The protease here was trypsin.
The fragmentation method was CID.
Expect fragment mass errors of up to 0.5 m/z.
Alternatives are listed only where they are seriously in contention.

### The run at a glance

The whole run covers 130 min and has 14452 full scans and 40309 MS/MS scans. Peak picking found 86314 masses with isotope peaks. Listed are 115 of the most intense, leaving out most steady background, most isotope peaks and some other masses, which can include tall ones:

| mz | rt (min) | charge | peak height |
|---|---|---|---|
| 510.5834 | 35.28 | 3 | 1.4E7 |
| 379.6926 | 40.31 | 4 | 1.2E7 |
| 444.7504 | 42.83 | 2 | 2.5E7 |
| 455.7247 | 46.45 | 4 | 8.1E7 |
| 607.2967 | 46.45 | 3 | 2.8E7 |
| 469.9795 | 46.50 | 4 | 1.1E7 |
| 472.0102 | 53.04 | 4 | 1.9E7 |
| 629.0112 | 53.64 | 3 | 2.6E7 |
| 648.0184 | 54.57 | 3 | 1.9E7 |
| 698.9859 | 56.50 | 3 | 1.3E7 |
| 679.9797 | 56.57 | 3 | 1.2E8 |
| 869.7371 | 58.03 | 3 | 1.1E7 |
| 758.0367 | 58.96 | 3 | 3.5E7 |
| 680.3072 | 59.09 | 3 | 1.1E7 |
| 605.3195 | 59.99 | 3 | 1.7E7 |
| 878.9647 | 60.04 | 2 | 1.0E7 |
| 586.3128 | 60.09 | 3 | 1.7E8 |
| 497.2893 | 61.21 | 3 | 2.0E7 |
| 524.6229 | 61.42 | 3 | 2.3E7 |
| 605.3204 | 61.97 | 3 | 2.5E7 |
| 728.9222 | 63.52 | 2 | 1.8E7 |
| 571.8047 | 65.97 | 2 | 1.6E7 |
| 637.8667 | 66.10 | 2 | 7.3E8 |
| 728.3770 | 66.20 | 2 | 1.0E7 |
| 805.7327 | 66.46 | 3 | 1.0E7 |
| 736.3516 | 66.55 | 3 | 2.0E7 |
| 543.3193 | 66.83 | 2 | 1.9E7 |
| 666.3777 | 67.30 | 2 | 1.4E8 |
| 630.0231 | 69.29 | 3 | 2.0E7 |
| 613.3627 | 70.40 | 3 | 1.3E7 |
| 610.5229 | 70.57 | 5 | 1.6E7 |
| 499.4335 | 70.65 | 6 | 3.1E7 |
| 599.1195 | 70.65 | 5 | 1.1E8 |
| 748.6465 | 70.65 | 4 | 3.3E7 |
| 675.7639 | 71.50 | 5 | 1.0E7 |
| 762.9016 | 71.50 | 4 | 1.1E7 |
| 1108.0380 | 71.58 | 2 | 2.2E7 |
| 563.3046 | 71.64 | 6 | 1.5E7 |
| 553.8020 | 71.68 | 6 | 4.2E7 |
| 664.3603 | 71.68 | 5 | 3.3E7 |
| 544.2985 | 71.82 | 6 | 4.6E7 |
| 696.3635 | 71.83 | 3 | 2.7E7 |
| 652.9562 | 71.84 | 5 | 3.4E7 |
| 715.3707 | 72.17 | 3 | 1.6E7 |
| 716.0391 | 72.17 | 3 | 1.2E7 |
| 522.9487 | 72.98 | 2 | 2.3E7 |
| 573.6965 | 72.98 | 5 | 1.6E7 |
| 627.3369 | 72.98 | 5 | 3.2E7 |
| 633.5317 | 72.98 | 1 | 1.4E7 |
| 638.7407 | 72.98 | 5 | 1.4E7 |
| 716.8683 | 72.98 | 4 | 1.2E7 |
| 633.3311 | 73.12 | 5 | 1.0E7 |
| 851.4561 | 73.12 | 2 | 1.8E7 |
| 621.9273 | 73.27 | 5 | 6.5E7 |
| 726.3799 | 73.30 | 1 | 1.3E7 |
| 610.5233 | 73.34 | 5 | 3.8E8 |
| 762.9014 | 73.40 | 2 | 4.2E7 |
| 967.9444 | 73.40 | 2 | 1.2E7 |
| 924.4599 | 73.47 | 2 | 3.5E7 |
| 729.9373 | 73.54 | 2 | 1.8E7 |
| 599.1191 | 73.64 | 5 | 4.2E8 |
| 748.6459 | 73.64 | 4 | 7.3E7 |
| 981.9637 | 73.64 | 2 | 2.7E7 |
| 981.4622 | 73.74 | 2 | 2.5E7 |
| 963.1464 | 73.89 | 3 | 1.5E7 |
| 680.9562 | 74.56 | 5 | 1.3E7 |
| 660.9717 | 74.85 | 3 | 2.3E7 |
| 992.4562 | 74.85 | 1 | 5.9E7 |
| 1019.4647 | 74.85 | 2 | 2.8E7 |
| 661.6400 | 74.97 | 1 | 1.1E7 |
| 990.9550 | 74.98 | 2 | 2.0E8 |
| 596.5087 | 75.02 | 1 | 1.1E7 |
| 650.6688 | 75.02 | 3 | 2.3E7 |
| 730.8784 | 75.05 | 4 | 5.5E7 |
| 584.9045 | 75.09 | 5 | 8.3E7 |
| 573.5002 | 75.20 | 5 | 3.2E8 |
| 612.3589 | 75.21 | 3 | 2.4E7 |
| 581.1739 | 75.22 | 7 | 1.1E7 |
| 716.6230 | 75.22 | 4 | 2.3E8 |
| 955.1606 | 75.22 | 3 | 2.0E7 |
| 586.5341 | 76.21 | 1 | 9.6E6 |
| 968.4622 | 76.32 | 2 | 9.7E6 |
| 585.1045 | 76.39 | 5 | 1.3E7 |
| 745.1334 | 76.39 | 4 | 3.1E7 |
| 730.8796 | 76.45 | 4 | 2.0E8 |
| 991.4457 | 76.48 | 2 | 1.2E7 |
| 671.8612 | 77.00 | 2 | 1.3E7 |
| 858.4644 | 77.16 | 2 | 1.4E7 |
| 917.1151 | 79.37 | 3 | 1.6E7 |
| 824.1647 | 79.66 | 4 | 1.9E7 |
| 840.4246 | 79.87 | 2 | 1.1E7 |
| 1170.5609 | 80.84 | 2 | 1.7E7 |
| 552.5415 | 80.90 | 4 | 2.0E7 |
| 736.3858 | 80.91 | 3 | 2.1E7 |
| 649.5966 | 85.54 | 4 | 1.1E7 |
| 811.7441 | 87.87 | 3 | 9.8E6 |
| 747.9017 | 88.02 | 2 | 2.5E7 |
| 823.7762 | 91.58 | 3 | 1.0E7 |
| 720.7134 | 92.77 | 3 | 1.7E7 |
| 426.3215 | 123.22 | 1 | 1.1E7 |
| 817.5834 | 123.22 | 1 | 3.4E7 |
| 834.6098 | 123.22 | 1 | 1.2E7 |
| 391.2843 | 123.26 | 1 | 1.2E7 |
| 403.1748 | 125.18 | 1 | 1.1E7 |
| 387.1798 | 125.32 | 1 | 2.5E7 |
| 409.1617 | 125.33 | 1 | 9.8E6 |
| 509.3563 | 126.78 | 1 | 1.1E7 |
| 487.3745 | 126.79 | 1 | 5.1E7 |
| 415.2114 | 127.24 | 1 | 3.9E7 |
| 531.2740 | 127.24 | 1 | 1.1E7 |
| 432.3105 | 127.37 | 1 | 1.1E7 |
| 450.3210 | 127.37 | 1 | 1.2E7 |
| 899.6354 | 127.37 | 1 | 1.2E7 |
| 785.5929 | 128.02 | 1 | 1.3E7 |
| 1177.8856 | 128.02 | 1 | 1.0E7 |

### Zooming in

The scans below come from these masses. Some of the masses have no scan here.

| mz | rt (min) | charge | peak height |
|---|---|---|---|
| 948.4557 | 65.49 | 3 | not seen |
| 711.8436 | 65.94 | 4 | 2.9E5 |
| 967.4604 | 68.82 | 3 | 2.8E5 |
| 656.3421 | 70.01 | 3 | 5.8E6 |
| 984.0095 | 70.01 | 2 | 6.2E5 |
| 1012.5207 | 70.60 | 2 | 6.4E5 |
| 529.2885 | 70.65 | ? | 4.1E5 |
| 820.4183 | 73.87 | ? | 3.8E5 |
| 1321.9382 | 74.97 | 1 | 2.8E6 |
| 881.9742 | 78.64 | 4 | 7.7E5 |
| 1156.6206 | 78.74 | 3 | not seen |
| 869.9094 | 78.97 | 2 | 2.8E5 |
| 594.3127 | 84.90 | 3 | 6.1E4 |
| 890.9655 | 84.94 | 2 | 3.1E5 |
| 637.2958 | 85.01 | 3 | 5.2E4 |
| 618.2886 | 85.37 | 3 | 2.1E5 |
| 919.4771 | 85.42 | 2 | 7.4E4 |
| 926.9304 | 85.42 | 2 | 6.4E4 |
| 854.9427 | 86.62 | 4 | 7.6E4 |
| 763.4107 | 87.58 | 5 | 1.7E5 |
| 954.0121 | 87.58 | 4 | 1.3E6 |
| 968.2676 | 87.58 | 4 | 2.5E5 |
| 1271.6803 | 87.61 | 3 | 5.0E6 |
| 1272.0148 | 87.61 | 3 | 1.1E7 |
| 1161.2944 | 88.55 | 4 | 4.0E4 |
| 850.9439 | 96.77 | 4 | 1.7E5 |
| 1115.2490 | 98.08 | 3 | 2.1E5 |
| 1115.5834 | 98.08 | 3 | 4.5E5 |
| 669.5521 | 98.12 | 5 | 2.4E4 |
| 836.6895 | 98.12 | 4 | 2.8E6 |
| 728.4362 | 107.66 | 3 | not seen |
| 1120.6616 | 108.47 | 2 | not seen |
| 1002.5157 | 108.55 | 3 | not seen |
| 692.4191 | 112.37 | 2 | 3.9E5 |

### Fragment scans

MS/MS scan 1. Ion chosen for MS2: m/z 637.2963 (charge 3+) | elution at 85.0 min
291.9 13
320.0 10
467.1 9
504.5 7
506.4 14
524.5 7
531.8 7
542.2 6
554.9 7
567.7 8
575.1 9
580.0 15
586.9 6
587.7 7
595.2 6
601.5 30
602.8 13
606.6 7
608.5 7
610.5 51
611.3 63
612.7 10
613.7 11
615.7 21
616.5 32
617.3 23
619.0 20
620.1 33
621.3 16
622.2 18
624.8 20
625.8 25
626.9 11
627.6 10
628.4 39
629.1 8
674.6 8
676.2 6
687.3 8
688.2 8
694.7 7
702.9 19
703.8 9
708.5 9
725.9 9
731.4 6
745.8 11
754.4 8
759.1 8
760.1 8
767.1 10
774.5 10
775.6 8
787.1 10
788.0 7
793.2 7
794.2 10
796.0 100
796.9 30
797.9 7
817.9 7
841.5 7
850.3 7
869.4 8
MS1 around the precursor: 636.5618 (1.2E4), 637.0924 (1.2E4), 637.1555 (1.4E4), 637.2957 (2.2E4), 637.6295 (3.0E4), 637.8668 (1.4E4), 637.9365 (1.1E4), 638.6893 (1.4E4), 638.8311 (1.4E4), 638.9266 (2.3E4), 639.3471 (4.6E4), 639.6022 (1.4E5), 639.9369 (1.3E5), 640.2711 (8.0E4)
Proposed peptide: (+57.02)-DFWDNLEKETDWVR (0.75); alternatively D(+57.02)FWDNLEKETDWVR (0.10)
The doubt is over which residue is modified.
Interpreted peaks for the leading candidate:
b2	320.0
y7 2+	467.1
b3	506.4
y8 2+	531.8
y11 2+	702.9
b11 2+	725.9
y12 2+	796.0
y13 2+	869.4

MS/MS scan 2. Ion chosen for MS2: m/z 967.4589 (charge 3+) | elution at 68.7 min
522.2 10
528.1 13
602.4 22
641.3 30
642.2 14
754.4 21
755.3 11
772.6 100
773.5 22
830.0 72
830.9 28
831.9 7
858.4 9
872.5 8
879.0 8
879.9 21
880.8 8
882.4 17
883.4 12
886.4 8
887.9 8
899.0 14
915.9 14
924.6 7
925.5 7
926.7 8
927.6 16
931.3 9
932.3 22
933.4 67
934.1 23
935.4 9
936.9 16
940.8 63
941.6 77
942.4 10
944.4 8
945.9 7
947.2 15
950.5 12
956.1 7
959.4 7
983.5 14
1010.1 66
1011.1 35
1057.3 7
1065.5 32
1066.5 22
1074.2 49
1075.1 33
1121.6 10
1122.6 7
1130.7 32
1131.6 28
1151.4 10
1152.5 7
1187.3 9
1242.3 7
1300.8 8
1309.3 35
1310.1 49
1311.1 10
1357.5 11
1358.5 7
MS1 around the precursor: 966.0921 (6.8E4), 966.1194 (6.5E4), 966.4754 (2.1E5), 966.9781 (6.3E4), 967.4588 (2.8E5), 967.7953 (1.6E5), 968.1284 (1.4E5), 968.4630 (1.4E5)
Proposed peptide: (+57.02)-ILDELLQTC(+57.02)VDPQDC(+57.02)PVC(+57.02)EVAGRR (0.40)
Interpreted peaks:
y9 2+	522.2
b4	528.1
y10 2+	602.4
b5	641.3
b5 isotope	642.2
b6	754.4
b6 isotope	755.3
y13 2+	772.6
y14 2+	830.0
b7	882.4
b7 isotope	883.4
y16-H2O 2+	950.5
y16 2+	959.4
b8	983.5
y17 2+	1010.1
y18 2+	1074.2
y19 2+	1130.7
y20 2+	1187.3
y22 2+	1309.3
b11	1357.5
b11 isotope	1358.5

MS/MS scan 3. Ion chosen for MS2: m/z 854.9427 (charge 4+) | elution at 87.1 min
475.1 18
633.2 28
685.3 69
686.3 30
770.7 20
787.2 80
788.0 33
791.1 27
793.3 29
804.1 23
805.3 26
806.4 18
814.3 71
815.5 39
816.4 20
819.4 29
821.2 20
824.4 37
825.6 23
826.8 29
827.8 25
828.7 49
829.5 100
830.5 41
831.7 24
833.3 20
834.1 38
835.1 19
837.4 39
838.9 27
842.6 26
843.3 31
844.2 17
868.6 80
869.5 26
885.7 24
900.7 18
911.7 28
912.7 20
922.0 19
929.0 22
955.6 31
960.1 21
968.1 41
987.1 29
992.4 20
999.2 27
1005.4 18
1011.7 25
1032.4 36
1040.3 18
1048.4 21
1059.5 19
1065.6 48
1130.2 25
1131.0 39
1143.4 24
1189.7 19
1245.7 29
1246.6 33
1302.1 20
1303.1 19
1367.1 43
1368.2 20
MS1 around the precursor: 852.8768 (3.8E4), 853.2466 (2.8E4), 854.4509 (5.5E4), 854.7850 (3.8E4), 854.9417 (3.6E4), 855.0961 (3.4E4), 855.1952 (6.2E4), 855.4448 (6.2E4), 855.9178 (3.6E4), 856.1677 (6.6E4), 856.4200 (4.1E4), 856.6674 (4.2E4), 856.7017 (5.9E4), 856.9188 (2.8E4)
Proposed peptide: EGISQEALH(+57.02)TQM(+15.99)LTAVQEISHLIEPLASAAR (0.15); alternatively (+57.02)-EGISQEALHTQM(+15.99)LTAVQEISHLIEPLASAAR (0.05); alternatively EGISQE(+57.02)ALHTQM(+15.99)LTAVQEISHLIEPLASAAR (0.05); alternatively E(+57.02)GISQEALHTQM(+15.99)LTAVQEISHLIEPLASAAR (0.05)
The doubt is over which residue is modified.
Interpreted peaks for the leading candidate:
y5	475.1
y7	685.3
y7 isotope	686.3
b21 3+ or y22-H2O 3+	793.3
y8	814.3
y8 isotope	815.5
b15-H2O 2+	833.3
b15 2+	842.6
b23 3+	868.6
b24 3+	911.7
b9-NH3 or b27 3+	1005.4
b22 2+	1245.7
b23 2+	1302.1
b24 2+	1367.1

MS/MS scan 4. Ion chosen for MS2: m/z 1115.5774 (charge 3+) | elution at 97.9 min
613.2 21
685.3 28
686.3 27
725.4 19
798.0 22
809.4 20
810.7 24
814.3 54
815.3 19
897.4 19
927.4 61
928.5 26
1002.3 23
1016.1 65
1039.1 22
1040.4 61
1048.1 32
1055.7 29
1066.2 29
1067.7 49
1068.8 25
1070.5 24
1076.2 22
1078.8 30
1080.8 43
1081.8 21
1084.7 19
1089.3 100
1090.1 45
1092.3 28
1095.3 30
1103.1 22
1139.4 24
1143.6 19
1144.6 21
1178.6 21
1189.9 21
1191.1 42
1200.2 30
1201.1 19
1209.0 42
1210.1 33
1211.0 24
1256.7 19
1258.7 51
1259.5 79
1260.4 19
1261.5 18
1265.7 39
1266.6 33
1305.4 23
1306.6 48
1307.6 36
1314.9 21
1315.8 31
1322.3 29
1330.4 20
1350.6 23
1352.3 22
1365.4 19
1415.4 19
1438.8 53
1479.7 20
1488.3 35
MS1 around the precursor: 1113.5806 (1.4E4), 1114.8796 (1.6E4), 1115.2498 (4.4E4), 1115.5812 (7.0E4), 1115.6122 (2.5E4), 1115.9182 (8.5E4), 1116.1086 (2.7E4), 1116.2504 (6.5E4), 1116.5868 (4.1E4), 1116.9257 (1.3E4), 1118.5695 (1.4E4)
Proposed peptide: EGISQEALHTQMLTAVQEISHLIEPLASAAR isolated at M+1 (0.35); alternatively EGISQEALHTQMLTAVQ(+0.98)EISHLIEPLASAAR (0.10); alternatively EGISQ(+0.98)EALHTQMLTAVQEISHLIEPLASAAR (0.10)
Interpreted peaks for the leading candidate:
y7	685.3
y8	814.3
y8 isotope	815.3
y9	927.4
y9 isotope	928.5
y10 or b19 2+	1040.4
y21 2+	1139.4
b21-H2O 2+	1143.6
y22 2+	1189.9
b22 2+	1209.0
b23-H2O 2+	1256.7
y23 2+	1258.7
b23 2+	1265.7
b24 2+	1330.4
y25 2+	1350.6
y26 2+	1415.4

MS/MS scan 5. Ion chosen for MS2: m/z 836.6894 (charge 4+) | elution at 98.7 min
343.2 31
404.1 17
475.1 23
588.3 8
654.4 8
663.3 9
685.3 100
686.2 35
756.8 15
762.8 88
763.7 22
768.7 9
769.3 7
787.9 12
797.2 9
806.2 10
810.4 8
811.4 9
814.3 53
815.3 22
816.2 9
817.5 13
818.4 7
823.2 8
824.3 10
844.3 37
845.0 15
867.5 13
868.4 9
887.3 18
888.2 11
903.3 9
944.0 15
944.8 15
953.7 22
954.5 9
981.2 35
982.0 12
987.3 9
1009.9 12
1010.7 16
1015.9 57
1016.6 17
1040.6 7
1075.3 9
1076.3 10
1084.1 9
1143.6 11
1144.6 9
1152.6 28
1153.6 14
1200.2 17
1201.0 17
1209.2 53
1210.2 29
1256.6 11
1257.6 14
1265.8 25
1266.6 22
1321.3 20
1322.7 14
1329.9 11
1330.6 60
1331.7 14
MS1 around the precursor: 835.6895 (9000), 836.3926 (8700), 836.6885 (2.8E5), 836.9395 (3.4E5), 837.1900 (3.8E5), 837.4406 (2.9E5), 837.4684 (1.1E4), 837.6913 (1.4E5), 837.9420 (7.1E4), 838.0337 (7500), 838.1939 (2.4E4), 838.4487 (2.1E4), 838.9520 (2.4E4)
Proposed peptide: EGISQEALHTQMLTAVQEISHLIEPLASAAR (0.99)
Interpreted peaks:
y7 2+	343.2
y4	404.1
y5	475.1
y6	588.3
b12-H2O 2+	654.4
b12 2+	663.3
y7	685.3
y7 isotope	686.2
b8-H2O	810.4
y8	814.3
y8 isotope	815.3
b23 3+	844.3
y16 2+	867.5
b24 3+	887.3
y17 2+	903.3
y26 3+	944.0
y18 2+	953.7
b27 3+	981.2
y28 3+	1015.9
b20 2+	1084.1
b21-H2O 2+	1143.6
b21 2+	1152.6
b22-H2O 2+	1200.2
b22 2+	1209.2
b23-H2O 2+	1256.6
b23 2+	1265.8
b24-H2O 2+	1321.3
b24 2+	1330.6

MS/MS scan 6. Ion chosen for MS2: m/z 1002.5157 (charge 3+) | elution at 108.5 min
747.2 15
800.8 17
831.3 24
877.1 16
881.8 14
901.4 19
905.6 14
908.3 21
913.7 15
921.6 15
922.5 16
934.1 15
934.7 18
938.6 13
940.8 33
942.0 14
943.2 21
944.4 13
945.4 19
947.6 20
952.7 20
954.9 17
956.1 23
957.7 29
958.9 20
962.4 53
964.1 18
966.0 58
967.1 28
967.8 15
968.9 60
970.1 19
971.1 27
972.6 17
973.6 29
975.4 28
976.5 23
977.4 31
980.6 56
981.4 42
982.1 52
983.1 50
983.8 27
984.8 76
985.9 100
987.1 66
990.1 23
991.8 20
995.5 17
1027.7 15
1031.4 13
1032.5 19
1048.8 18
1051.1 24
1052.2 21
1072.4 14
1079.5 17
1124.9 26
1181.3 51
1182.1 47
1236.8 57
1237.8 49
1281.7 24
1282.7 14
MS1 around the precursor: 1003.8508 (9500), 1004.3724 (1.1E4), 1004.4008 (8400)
Proposed peptide: EADESLNFEEQILE(+57.02)AAKSIAAATSALVK (0.15); alternatively EADESLNFEEQILEAAK(+57.02)SIAAATSALVK (0.10)
The doubt is over which residue is modified.
Interpreted peaks for the leading candidate:
y9	831.3
y18 2+	921.6
y19 2+	985.9
y22 2+	1181.3

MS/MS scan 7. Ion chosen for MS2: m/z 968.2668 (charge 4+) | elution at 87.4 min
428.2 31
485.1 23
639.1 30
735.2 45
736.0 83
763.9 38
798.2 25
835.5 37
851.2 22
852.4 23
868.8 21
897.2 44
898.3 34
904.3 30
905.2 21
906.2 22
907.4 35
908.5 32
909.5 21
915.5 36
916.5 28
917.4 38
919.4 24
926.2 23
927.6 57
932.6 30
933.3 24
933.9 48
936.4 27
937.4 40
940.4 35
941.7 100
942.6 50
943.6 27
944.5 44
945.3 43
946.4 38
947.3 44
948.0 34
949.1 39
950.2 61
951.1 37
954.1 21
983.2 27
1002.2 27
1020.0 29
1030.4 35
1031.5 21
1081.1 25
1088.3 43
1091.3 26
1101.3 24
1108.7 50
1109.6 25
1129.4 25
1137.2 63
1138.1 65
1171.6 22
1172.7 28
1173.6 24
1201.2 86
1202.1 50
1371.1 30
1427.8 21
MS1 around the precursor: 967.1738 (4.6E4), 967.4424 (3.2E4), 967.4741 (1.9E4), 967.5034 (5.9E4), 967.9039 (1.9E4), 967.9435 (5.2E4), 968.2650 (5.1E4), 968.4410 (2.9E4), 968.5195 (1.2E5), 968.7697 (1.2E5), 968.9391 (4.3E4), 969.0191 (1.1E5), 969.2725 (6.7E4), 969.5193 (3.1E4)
Proposed peptide: unidentified

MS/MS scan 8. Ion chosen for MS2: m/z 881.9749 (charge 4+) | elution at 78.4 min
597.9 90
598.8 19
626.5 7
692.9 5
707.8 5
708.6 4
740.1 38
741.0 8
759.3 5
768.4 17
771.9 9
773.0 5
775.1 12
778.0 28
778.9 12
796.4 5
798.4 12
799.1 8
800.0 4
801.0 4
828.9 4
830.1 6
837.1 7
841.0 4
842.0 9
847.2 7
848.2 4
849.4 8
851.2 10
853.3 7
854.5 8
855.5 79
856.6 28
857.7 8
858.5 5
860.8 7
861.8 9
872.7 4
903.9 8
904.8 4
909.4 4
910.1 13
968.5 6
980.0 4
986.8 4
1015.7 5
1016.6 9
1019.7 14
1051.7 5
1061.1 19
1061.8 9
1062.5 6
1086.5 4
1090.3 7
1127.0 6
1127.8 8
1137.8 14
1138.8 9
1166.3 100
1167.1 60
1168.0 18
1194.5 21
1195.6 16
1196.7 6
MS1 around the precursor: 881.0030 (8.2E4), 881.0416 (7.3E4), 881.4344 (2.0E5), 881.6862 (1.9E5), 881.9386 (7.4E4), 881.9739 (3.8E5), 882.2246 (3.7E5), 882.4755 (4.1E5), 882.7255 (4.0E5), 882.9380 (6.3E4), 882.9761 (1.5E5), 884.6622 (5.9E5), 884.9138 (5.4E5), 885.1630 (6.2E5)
Proposed peptide: GENLSLVVH(+57.02)GPGDIRLENYPIPELGPNDVLLK (0.10); alternatively (+57.02)-GENLSLVVHGPGDIRLENYPIPELGPNDVLLK (0.10); alternatively GENLSLVVHGPGDIRLE(+57.02)NYPIPELGPNDVLLK (0.05); alternatively GE(+57.02)NLSLVVHGPGDIRLENYPIPELGPNDVLLK (0.05)
The doubt is over which residue is modified.
Interpreted peaks for the leading candidate:
y11 2+	597.9
b20 3+	740.1
b21 3+	778.0
y7	798.4
y8	855.5
y8 isotope	856.6
b25 3+	910.1
y9	968.5
b19 2+	1061.1
b21 2+	1166.3
y11	1194.5
y11 isotope	1195.6

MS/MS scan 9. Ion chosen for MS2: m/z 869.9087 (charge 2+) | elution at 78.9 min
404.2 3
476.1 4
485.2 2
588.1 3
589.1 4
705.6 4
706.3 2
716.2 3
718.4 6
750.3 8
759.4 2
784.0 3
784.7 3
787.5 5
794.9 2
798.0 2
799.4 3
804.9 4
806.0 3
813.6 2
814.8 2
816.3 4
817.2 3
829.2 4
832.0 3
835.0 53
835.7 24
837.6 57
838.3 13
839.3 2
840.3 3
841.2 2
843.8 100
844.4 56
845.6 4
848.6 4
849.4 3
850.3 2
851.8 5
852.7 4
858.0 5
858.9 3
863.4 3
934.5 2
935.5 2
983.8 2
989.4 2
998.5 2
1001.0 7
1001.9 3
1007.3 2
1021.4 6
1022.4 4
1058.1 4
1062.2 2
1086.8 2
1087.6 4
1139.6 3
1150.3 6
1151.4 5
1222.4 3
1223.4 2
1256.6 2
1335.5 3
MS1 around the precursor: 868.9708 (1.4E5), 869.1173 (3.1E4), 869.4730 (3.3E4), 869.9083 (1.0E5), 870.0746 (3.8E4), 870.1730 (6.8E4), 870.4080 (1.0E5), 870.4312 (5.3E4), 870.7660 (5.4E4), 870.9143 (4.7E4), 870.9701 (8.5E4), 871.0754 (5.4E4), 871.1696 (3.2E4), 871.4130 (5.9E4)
Proposed peptide: (+57.02)-TSDDIESAFQALAEGK (0.40)
Interpreted peaks:
y4	404.2
b4	476.1
y6	588.1
b5	589.1
y7	716.2
y8	863.4
y10	1021.4
y10 isotope	1022.4
b11	1222.4
b11 isotope	1223.4
b12	1335.5

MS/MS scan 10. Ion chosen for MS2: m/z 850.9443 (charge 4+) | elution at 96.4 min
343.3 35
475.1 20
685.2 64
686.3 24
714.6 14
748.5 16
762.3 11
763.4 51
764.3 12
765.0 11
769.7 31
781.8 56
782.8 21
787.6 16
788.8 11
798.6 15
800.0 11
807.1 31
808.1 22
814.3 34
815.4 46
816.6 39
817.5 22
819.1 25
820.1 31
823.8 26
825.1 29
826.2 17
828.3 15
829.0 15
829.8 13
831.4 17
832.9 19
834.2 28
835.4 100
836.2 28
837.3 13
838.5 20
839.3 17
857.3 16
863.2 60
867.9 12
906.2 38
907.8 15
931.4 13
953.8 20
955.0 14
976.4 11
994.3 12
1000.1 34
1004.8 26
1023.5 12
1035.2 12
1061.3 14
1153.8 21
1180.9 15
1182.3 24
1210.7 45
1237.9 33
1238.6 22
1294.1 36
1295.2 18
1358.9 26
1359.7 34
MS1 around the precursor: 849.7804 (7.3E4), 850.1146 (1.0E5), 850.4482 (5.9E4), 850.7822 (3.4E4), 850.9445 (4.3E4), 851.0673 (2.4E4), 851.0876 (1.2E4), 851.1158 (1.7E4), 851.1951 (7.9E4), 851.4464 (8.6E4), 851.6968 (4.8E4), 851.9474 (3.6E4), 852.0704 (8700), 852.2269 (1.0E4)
Proposed peptide: no reliable match

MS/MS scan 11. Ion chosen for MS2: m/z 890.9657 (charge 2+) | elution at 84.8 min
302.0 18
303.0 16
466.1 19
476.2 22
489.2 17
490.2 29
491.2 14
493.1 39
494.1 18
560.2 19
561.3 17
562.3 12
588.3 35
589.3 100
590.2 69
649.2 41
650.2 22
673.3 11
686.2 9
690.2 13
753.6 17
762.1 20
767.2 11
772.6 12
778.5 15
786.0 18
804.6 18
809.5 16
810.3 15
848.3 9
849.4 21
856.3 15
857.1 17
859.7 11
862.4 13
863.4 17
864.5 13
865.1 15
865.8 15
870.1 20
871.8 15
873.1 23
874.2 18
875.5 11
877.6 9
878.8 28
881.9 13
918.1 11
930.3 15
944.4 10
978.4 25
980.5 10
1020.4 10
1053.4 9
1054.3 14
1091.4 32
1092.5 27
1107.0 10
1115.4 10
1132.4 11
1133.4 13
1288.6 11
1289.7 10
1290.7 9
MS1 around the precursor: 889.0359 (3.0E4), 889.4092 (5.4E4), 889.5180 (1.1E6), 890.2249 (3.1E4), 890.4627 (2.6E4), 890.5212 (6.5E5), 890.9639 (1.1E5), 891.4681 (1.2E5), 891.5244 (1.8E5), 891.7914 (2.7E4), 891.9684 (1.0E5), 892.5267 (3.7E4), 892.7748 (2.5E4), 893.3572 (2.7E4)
Proposed peptide: LSDFNIIDTLGVGGFGR (0.90)
Interpreted peaks:
y5	493.1
y5 isotope	494.1
y7	649.2
y7 isotope	650.2
b6	690.2
y9	863.4
prec-H2O 2+	881.9
y10	978.4
y11	1091.4
y11 isotope	1092.5
b10-NH3	1115.4
b10	1132.4
b12	1288.6
b12 isotope	1289.7

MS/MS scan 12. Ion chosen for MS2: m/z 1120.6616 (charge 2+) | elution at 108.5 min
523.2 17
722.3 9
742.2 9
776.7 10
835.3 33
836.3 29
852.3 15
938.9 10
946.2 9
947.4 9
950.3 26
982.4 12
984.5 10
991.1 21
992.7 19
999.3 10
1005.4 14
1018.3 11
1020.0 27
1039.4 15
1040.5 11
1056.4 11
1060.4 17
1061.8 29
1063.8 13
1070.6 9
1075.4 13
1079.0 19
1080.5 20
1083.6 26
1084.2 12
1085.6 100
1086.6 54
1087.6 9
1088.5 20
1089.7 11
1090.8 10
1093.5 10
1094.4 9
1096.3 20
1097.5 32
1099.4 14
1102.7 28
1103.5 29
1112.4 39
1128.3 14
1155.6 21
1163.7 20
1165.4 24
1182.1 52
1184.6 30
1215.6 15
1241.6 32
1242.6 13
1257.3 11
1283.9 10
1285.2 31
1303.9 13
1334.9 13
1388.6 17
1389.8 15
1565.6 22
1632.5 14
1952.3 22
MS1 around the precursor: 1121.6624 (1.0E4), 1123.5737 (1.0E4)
Proposed peptide: (+57.02)-QIQIAQLFGVPVVVALNVFK (0.35)
Interpreted peaks:
b4-NH3	523.2
b6-NH3	722.3
b7-NH3	835.3
b7	852.3
b8-NH3	982.4
b8	999.3
b9-NH3	1039.4
b9-NH3 isotope	1040.5
b9	1056.4
y10	1085.6
y10 isotope	1086.6
prec-NH3 2+	1112.4
b10	1155.6
y11	1184.6
y12	1241.6
y12 isotope	1242.6
y13	1388.6
y13 isotope	1389.8

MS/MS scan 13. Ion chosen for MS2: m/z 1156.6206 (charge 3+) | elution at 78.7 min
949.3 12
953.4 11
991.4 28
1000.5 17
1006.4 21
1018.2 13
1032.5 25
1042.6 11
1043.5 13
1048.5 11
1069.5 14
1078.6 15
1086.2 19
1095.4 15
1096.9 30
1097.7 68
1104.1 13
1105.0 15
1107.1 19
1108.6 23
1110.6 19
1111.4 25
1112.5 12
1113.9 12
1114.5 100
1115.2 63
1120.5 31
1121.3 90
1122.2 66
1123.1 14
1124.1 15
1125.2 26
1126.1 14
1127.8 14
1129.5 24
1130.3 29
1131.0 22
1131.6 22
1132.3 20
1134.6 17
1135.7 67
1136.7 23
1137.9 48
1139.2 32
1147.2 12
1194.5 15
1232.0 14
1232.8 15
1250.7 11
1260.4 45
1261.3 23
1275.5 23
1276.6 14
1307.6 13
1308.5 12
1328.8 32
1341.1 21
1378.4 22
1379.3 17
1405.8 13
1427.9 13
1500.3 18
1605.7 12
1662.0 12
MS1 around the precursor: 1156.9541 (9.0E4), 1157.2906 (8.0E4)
Proposed peptide: GENLSLVVHGPGDIRLENYPIPELGPNDVLLK (0.90)
Interpreted peaks:
b10	1006.4
y19 2+	1096.9
y10	1097.7
b21 2+ or y31 3+	1137.9
y11	1194.5
y22 2+	1232.0
b23 2+	1250.7
y23 2+	1260.4
b13	1275.5
b13 isotope	1276.6
y12 or b24 2+	1307.6
y24 2+	1328.8
y25 2+	1378.4
y26 2+	1427.9

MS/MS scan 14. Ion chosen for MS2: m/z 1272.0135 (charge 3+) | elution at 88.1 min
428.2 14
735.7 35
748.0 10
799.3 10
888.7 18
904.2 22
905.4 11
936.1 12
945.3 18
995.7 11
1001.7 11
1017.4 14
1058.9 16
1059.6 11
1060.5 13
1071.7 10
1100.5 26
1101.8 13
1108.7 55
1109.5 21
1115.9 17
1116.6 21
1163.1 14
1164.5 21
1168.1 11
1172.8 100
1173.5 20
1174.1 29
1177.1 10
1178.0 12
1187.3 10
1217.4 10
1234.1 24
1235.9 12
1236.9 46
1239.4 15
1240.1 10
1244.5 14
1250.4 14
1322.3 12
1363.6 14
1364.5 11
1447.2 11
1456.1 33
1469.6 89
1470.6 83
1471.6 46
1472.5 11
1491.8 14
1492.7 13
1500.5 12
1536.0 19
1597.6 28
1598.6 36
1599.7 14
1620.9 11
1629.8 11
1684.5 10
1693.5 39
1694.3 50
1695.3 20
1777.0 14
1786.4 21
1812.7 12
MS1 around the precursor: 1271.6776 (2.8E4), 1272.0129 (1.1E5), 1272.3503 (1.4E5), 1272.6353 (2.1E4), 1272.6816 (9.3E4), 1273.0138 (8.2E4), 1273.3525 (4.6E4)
Proposed peptide: LLIHIPGQSQPSDLLYILDVQPQGGLLC(+57.02)STQPSPK isolated at M+1 (0.80)
Interpreted peaks:
y4	428.2
y14 2+	735.7
y15 2+	799.3
b16 2+	888.7
y8	904.2
b17 2+	945.3
b18 2+	1001.7
y9	1017.4
b19 2+	1058.9
b20 2+	1108.7
b21 2+	1172.8
y11	1187.3
y34 3+	1234.1
y12	1244.5
y25 2+	1363.6
y14	1469.6
y14 isotope	1470.6
y15	1597.6
b30 2+	1629.8
b31 2+	1693.5

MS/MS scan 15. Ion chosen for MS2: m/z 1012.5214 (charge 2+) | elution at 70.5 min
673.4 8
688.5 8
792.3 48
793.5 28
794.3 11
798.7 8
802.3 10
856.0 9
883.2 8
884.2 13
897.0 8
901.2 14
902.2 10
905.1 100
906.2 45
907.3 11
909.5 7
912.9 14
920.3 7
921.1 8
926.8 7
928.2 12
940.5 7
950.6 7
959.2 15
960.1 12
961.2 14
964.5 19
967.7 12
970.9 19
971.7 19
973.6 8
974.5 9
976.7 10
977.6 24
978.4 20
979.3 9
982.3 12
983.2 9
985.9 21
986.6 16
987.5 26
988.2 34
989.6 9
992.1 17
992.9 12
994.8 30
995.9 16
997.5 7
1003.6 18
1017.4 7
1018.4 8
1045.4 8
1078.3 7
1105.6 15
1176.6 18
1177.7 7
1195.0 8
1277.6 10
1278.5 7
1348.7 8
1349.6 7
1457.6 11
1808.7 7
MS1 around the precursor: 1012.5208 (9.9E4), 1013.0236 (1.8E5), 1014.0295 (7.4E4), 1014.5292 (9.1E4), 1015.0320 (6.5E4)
Proposed peptide: (+57.02)-SAPDFTATAVVDGAFKEIK (0.85)
Interpreted peaks:
y7	792.3
y7 isotope	793.5
b9-H2O	901.2
y17 2+	905.1
y18 2+	940.5
prec-H2O 2+	1003.6
b10	1018.4
y10	1105.6
y11	1176.6
y11 isotope	1177.7
y12	1277.6
y12 isotope	1278.5
y13	1348.7
y13 isotope	1349.6

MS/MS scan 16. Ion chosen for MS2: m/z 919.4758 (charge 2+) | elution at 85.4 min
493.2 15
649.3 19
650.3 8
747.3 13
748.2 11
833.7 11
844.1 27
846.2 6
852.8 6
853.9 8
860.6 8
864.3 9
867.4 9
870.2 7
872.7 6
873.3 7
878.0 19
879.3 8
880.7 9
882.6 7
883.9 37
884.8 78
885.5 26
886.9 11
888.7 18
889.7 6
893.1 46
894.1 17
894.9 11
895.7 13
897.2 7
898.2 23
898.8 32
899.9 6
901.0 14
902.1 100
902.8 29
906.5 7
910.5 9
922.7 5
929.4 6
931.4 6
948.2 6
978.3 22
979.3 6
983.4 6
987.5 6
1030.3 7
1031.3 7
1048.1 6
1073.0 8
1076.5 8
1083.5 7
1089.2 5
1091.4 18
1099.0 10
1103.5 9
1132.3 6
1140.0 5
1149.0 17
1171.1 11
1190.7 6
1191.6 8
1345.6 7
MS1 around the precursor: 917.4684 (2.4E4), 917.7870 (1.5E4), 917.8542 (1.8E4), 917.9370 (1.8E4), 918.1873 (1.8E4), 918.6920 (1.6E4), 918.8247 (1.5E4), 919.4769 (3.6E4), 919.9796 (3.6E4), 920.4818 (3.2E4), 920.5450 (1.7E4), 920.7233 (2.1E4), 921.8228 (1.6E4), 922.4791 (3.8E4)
Proposed peptide: (+57.02)-LSDFNIIDTLGVGGFGR (0.35)
Interpreted peaks:
y5	493.2
y7	649.3
y7 isotope	650.3
b6	747.3
b7	860.6
prec-H2O 2+	910.5
y10	978.3
y10 isotope	979.3
b9	1076.5
y11	1091.4
b12	1345.6

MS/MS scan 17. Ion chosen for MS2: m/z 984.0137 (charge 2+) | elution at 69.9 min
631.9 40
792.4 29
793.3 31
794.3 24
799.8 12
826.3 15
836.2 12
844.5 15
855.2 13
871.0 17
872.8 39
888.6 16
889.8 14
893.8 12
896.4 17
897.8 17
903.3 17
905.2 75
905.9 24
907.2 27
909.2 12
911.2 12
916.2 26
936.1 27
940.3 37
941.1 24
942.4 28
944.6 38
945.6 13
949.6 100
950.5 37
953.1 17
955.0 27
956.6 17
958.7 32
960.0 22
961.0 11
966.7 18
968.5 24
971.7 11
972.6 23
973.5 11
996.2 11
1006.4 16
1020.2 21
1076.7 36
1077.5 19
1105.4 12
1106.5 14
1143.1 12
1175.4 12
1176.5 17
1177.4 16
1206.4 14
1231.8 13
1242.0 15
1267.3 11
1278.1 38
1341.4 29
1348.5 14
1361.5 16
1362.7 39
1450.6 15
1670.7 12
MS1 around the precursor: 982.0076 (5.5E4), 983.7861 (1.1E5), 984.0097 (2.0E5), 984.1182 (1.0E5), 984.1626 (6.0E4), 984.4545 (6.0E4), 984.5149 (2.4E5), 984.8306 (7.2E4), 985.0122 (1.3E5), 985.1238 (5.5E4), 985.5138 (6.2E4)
Relative to scan 15, the neutral mass is about 57.02 Da lighter. The peaks in common include scan 15's y7, y10, y11, y13, y17 2+ and y18 2+.
Proposed peptide: SAPDFTATAVVDGAFKEIK (0.99)
Interpreted peaks:
y7	792.4
y17 2+	905.2
y18 2+	940.3
y9	1006.4
y10	1105.4
b12	1175.4
y11	1176.5
y11 isotope	1177.4
y13	1348.5
b15	1450.6

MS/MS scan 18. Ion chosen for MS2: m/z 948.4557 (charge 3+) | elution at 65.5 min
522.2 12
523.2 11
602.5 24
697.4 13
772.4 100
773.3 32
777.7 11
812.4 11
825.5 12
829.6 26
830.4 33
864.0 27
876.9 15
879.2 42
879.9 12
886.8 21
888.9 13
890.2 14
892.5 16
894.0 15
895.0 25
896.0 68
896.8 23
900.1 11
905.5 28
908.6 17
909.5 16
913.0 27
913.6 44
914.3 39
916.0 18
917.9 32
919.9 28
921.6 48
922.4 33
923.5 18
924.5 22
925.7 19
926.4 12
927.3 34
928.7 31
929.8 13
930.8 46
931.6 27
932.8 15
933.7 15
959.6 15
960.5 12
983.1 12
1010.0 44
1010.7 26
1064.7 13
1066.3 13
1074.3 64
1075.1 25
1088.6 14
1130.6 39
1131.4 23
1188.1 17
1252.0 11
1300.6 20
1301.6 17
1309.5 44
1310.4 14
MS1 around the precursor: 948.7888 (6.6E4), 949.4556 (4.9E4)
Proposed peptide: ILDELLQTC(+57.02)VDPQDC(+57.02)PVC(+57.02)EVAGRR (0.90)
Interpreted peaks:
y10 2+	602.5
b6	697.4
y13 2+	772.4
b7	825.5
y15 2+	879.2
b8-H2O	908.6
b8	926.4
y16 2+	959.6
y17 2+	1010.0
y18 2+	1074.3
y19 2+	1130.6
y21 2+	1252.0
b11 or y11-H2O	1300.6
y22 2+	1309.5

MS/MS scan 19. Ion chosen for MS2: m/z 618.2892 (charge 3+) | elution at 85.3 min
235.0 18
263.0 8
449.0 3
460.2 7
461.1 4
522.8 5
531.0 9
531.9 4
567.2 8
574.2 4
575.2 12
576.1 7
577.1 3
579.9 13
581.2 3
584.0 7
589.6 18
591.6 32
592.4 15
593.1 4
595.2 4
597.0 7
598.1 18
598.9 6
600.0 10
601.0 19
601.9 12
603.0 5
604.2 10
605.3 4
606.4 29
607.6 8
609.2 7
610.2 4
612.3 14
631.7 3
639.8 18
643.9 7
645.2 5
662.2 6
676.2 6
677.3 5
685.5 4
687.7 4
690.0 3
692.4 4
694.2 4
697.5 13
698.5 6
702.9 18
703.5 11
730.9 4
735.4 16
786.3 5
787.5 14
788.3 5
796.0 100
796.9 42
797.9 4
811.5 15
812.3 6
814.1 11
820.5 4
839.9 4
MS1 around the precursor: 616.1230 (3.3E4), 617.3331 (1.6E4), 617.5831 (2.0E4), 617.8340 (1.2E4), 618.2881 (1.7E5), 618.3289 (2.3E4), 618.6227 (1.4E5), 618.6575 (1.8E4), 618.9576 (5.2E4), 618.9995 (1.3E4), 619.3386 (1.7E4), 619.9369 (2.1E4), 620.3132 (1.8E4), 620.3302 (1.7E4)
Proposed peptide: DFWDNLEKETDWVR (0.99)
Interpreted peaks:
a2	235.0
b2	263.0
y3	460.2
y4	575.2
b9 2+	589.6
b10 2+	639.8
y5	676.2
b11 2+	697.5
y11 2+	702.9
y12 2+	796.0
b13 2+	839.9

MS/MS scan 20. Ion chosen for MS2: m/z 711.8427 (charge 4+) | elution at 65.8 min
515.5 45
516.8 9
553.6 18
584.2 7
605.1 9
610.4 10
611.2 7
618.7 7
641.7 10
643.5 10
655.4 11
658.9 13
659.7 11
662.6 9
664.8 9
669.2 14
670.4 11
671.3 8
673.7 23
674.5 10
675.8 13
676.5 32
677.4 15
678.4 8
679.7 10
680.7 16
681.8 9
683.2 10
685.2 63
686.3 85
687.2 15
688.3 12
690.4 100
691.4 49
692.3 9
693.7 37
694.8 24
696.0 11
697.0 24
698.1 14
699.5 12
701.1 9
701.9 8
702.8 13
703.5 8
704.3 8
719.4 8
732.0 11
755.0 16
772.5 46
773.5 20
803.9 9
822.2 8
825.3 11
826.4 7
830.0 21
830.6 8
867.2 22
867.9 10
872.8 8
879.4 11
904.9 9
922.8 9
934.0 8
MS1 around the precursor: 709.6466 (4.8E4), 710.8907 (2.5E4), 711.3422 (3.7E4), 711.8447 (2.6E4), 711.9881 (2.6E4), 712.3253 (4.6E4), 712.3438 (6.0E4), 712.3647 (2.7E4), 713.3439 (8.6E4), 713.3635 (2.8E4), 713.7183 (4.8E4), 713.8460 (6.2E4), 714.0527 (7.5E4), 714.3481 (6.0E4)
Proposed peptide: ILDELLQTC(+57.02)VDPQDC(+57.02)PVC(+57.02)EVAGRR isolated at M+1 (0.45)
Interpreted peaks:
y13 3+	515.5
b5	584.2
b12-H2O 2+	690.4
b12 2+	699.5
y13 2+	772.5
y14 2+	830.0
y15 2+	879.4

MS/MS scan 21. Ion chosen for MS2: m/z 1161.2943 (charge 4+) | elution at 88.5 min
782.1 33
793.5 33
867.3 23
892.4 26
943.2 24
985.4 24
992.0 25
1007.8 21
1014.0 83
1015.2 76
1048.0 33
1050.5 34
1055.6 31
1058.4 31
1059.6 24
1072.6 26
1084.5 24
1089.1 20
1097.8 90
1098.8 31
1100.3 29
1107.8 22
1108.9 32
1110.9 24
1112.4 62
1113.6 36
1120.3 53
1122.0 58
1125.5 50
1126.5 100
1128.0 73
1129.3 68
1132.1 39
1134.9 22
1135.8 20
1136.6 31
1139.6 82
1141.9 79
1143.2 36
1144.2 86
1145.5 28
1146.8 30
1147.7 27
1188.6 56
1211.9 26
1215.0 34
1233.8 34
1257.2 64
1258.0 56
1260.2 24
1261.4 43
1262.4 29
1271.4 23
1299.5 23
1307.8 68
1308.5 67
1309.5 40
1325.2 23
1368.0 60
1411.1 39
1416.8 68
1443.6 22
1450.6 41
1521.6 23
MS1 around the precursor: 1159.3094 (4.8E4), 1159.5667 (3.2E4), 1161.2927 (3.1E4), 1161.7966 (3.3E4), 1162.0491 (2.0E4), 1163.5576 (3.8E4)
Proposed peptide: unknown

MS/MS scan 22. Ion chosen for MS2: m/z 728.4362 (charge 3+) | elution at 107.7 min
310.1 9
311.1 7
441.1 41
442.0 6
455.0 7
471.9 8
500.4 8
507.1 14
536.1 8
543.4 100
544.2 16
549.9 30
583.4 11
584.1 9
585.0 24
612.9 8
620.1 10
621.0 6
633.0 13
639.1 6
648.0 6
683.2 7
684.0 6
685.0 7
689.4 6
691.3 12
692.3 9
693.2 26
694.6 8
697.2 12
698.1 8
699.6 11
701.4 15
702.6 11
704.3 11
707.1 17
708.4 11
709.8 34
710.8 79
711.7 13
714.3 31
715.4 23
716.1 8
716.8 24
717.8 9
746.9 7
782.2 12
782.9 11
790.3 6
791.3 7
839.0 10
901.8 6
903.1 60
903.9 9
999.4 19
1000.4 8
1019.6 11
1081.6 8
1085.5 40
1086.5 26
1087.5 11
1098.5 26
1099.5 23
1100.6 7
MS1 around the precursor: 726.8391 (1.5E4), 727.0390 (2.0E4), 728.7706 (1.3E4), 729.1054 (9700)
Proposed peptide: QIQIAQLFGVPVVVALNVFK (0.90)
Interpreted peaks:
y4	507.1
y10 2+	543.4
b10 2+	549.9
y5	620.1
b12 2+	648.0
y6	691.3
b13 2+	697.2
b14 2+	746.9
b15 2+	782.2
y7	790.3
b16 2+	839.0
b9	999.4
b9 isotope	1000.4
y10	1085.5
y10 isotope	1086.5
b10	1098.5
b10 isotope	1099.5

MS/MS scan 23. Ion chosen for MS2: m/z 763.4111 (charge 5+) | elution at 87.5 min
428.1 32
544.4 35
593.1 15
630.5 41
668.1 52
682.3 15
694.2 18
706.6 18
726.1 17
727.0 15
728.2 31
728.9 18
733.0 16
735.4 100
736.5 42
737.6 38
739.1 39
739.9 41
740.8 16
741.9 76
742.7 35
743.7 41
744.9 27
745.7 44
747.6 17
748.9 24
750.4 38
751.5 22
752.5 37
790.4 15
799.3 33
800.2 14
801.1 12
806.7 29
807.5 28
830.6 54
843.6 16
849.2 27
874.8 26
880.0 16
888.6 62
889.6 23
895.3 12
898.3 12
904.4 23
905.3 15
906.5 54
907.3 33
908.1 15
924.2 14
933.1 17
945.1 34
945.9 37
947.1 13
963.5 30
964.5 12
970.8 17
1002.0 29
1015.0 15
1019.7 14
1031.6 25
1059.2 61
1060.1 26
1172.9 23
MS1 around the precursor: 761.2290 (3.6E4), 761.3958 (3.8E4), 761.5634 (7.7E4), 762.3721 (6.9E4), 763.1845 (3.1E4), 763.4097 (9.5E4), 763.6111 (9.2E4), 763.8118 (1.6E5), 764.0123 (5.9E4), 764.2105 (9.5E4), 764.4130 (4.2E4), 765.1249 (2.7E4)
Proposed peptide: LLIHIPGQSQPSDLLYILDVQPQGGLLC(+57.02)STQPSPK (0.90)
Interpreted peaks:
y4	428.1
b10 2+	544.4
b11 2+	593.1
y14 2+	735.4
b14 2+	750.4
y16 2+	849.2
b16 2+	888.6
y8	904.4
y8 isotope	905.3
y17 2+	906.5
b17 2+	945.1
b18 2+	1002.0
y19 2+	1019.7
b19 2+	1059.2
b21 2+	1172.9

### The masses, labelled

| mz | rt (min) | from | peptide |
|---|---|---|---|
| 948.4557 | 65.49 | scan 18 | ILDELLQTC(+57.02)VDPQDC(+57.02)PVC(+57.02)EVAGRR |
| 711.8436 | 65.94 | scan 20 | ILDELLQTC(+57.02)VDPQDC(+57.02)PVC(+57.02)EVAGRR isolated at M+1 (only a guess) |
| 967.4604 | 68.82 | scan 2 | (+57.02)-ILDELLQTC(+57.02)VDPQDC(+57.02)PVC(+57.02)EVAGRR (only a guess) |
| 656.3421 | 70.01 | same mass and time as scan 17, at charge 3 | SAPDFTATAVVDGAFKEIK |
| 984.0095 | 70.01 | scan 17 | SAPDFTATAVVDGAFKEIK |
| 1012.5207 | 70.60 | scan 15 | (+57.02)-SAPDFTATAVVDGAFKEIK |
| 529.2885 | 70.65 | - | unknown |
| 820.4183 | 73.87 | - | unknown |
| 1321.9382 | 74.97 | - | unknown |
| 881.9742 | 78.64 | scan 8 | GENLSLVVH(+57.02)GPGDIRLENYPIPELGPNDVLLK (only a guess) |
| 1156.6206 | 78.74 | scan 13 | GENLSLVVHGPGDIRLENYPIPELGPNDVLLK |
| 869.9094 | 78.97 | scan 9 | (+57.02)-TSDDIESAFQALAEGK (only a guess) |
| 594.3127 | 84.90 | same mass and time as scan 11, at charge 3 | LSDFNIIDTLGVGGFGR |
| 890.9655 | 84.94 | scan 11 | LSDFNIIDTLGVGGFGR |
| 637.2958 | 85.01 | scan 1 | (+57.02)-DFWDNLEKETDWVR (site uncertain) |
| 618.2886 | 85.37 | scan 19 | DFWDNLEKETDWVR |
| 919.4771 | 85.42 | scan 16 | (+57.02)-LSDFNIIDTLGVGGFGR (only a guess) |
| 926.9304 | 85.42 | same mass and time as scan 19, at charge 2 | DFWDNLEKETDWVR |
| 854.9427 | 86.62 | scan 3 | EGISQEALH(+57.02)TQM(+15.99)LTAVQEISHLIEPLASAAR (only a guess) |
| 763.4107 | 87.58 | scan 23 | LLIHIPGQSQPSDLLYILDVQPQGGLLC(+57.02)STQPSPK |
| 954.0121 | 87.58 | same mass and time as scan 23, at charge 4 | LLIHIPGQSQPSDLLYILDVQPQGGLLC(+57.02)STQPSPK |
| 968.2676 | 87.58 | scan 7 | unknown |
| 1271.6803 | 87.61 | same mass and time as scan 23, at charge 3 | LLIHIPGQSQPSDLLYILDVQPQGGLLC(+57.02)STQPSPK |
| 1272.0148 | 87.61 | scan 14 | LLIHIPGQSQPSDLLYILDVQPQGGLLC(+57.02)STQPSPK isolated at M+1 (uncertain) |
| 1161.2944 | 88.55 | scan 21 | unknown |
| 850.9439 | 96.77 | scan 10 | unknown |
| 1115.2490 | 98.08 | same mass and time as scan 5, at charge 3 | EGISQEALHTQMLTAVQEISHLIEPLASAAR |
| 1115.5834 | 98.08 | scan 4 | EGISQEALHTQMLTAVQEISHLIEPLASAAR isolated at M+1 (only a guess) |
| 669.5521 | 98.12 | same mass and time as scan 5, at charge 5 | EGISQEALHTQMLTAVQEISHLIEPLASAAR |
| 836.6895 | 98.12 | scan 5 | EGISQEALHTQMLTAVQEISHLIEPLASAAR |
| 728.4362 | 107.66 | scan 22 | QIQIAQLFGVPVVVALNVFK |
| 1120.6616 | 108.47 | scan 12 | (+57.02)-QIQIAQLFGVPVVVALNVFK (only a guess) |
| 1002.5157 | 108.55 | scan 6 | EADESLNFEEQILE(+57.02)AAKSIAAATSALVK (only a guess) |
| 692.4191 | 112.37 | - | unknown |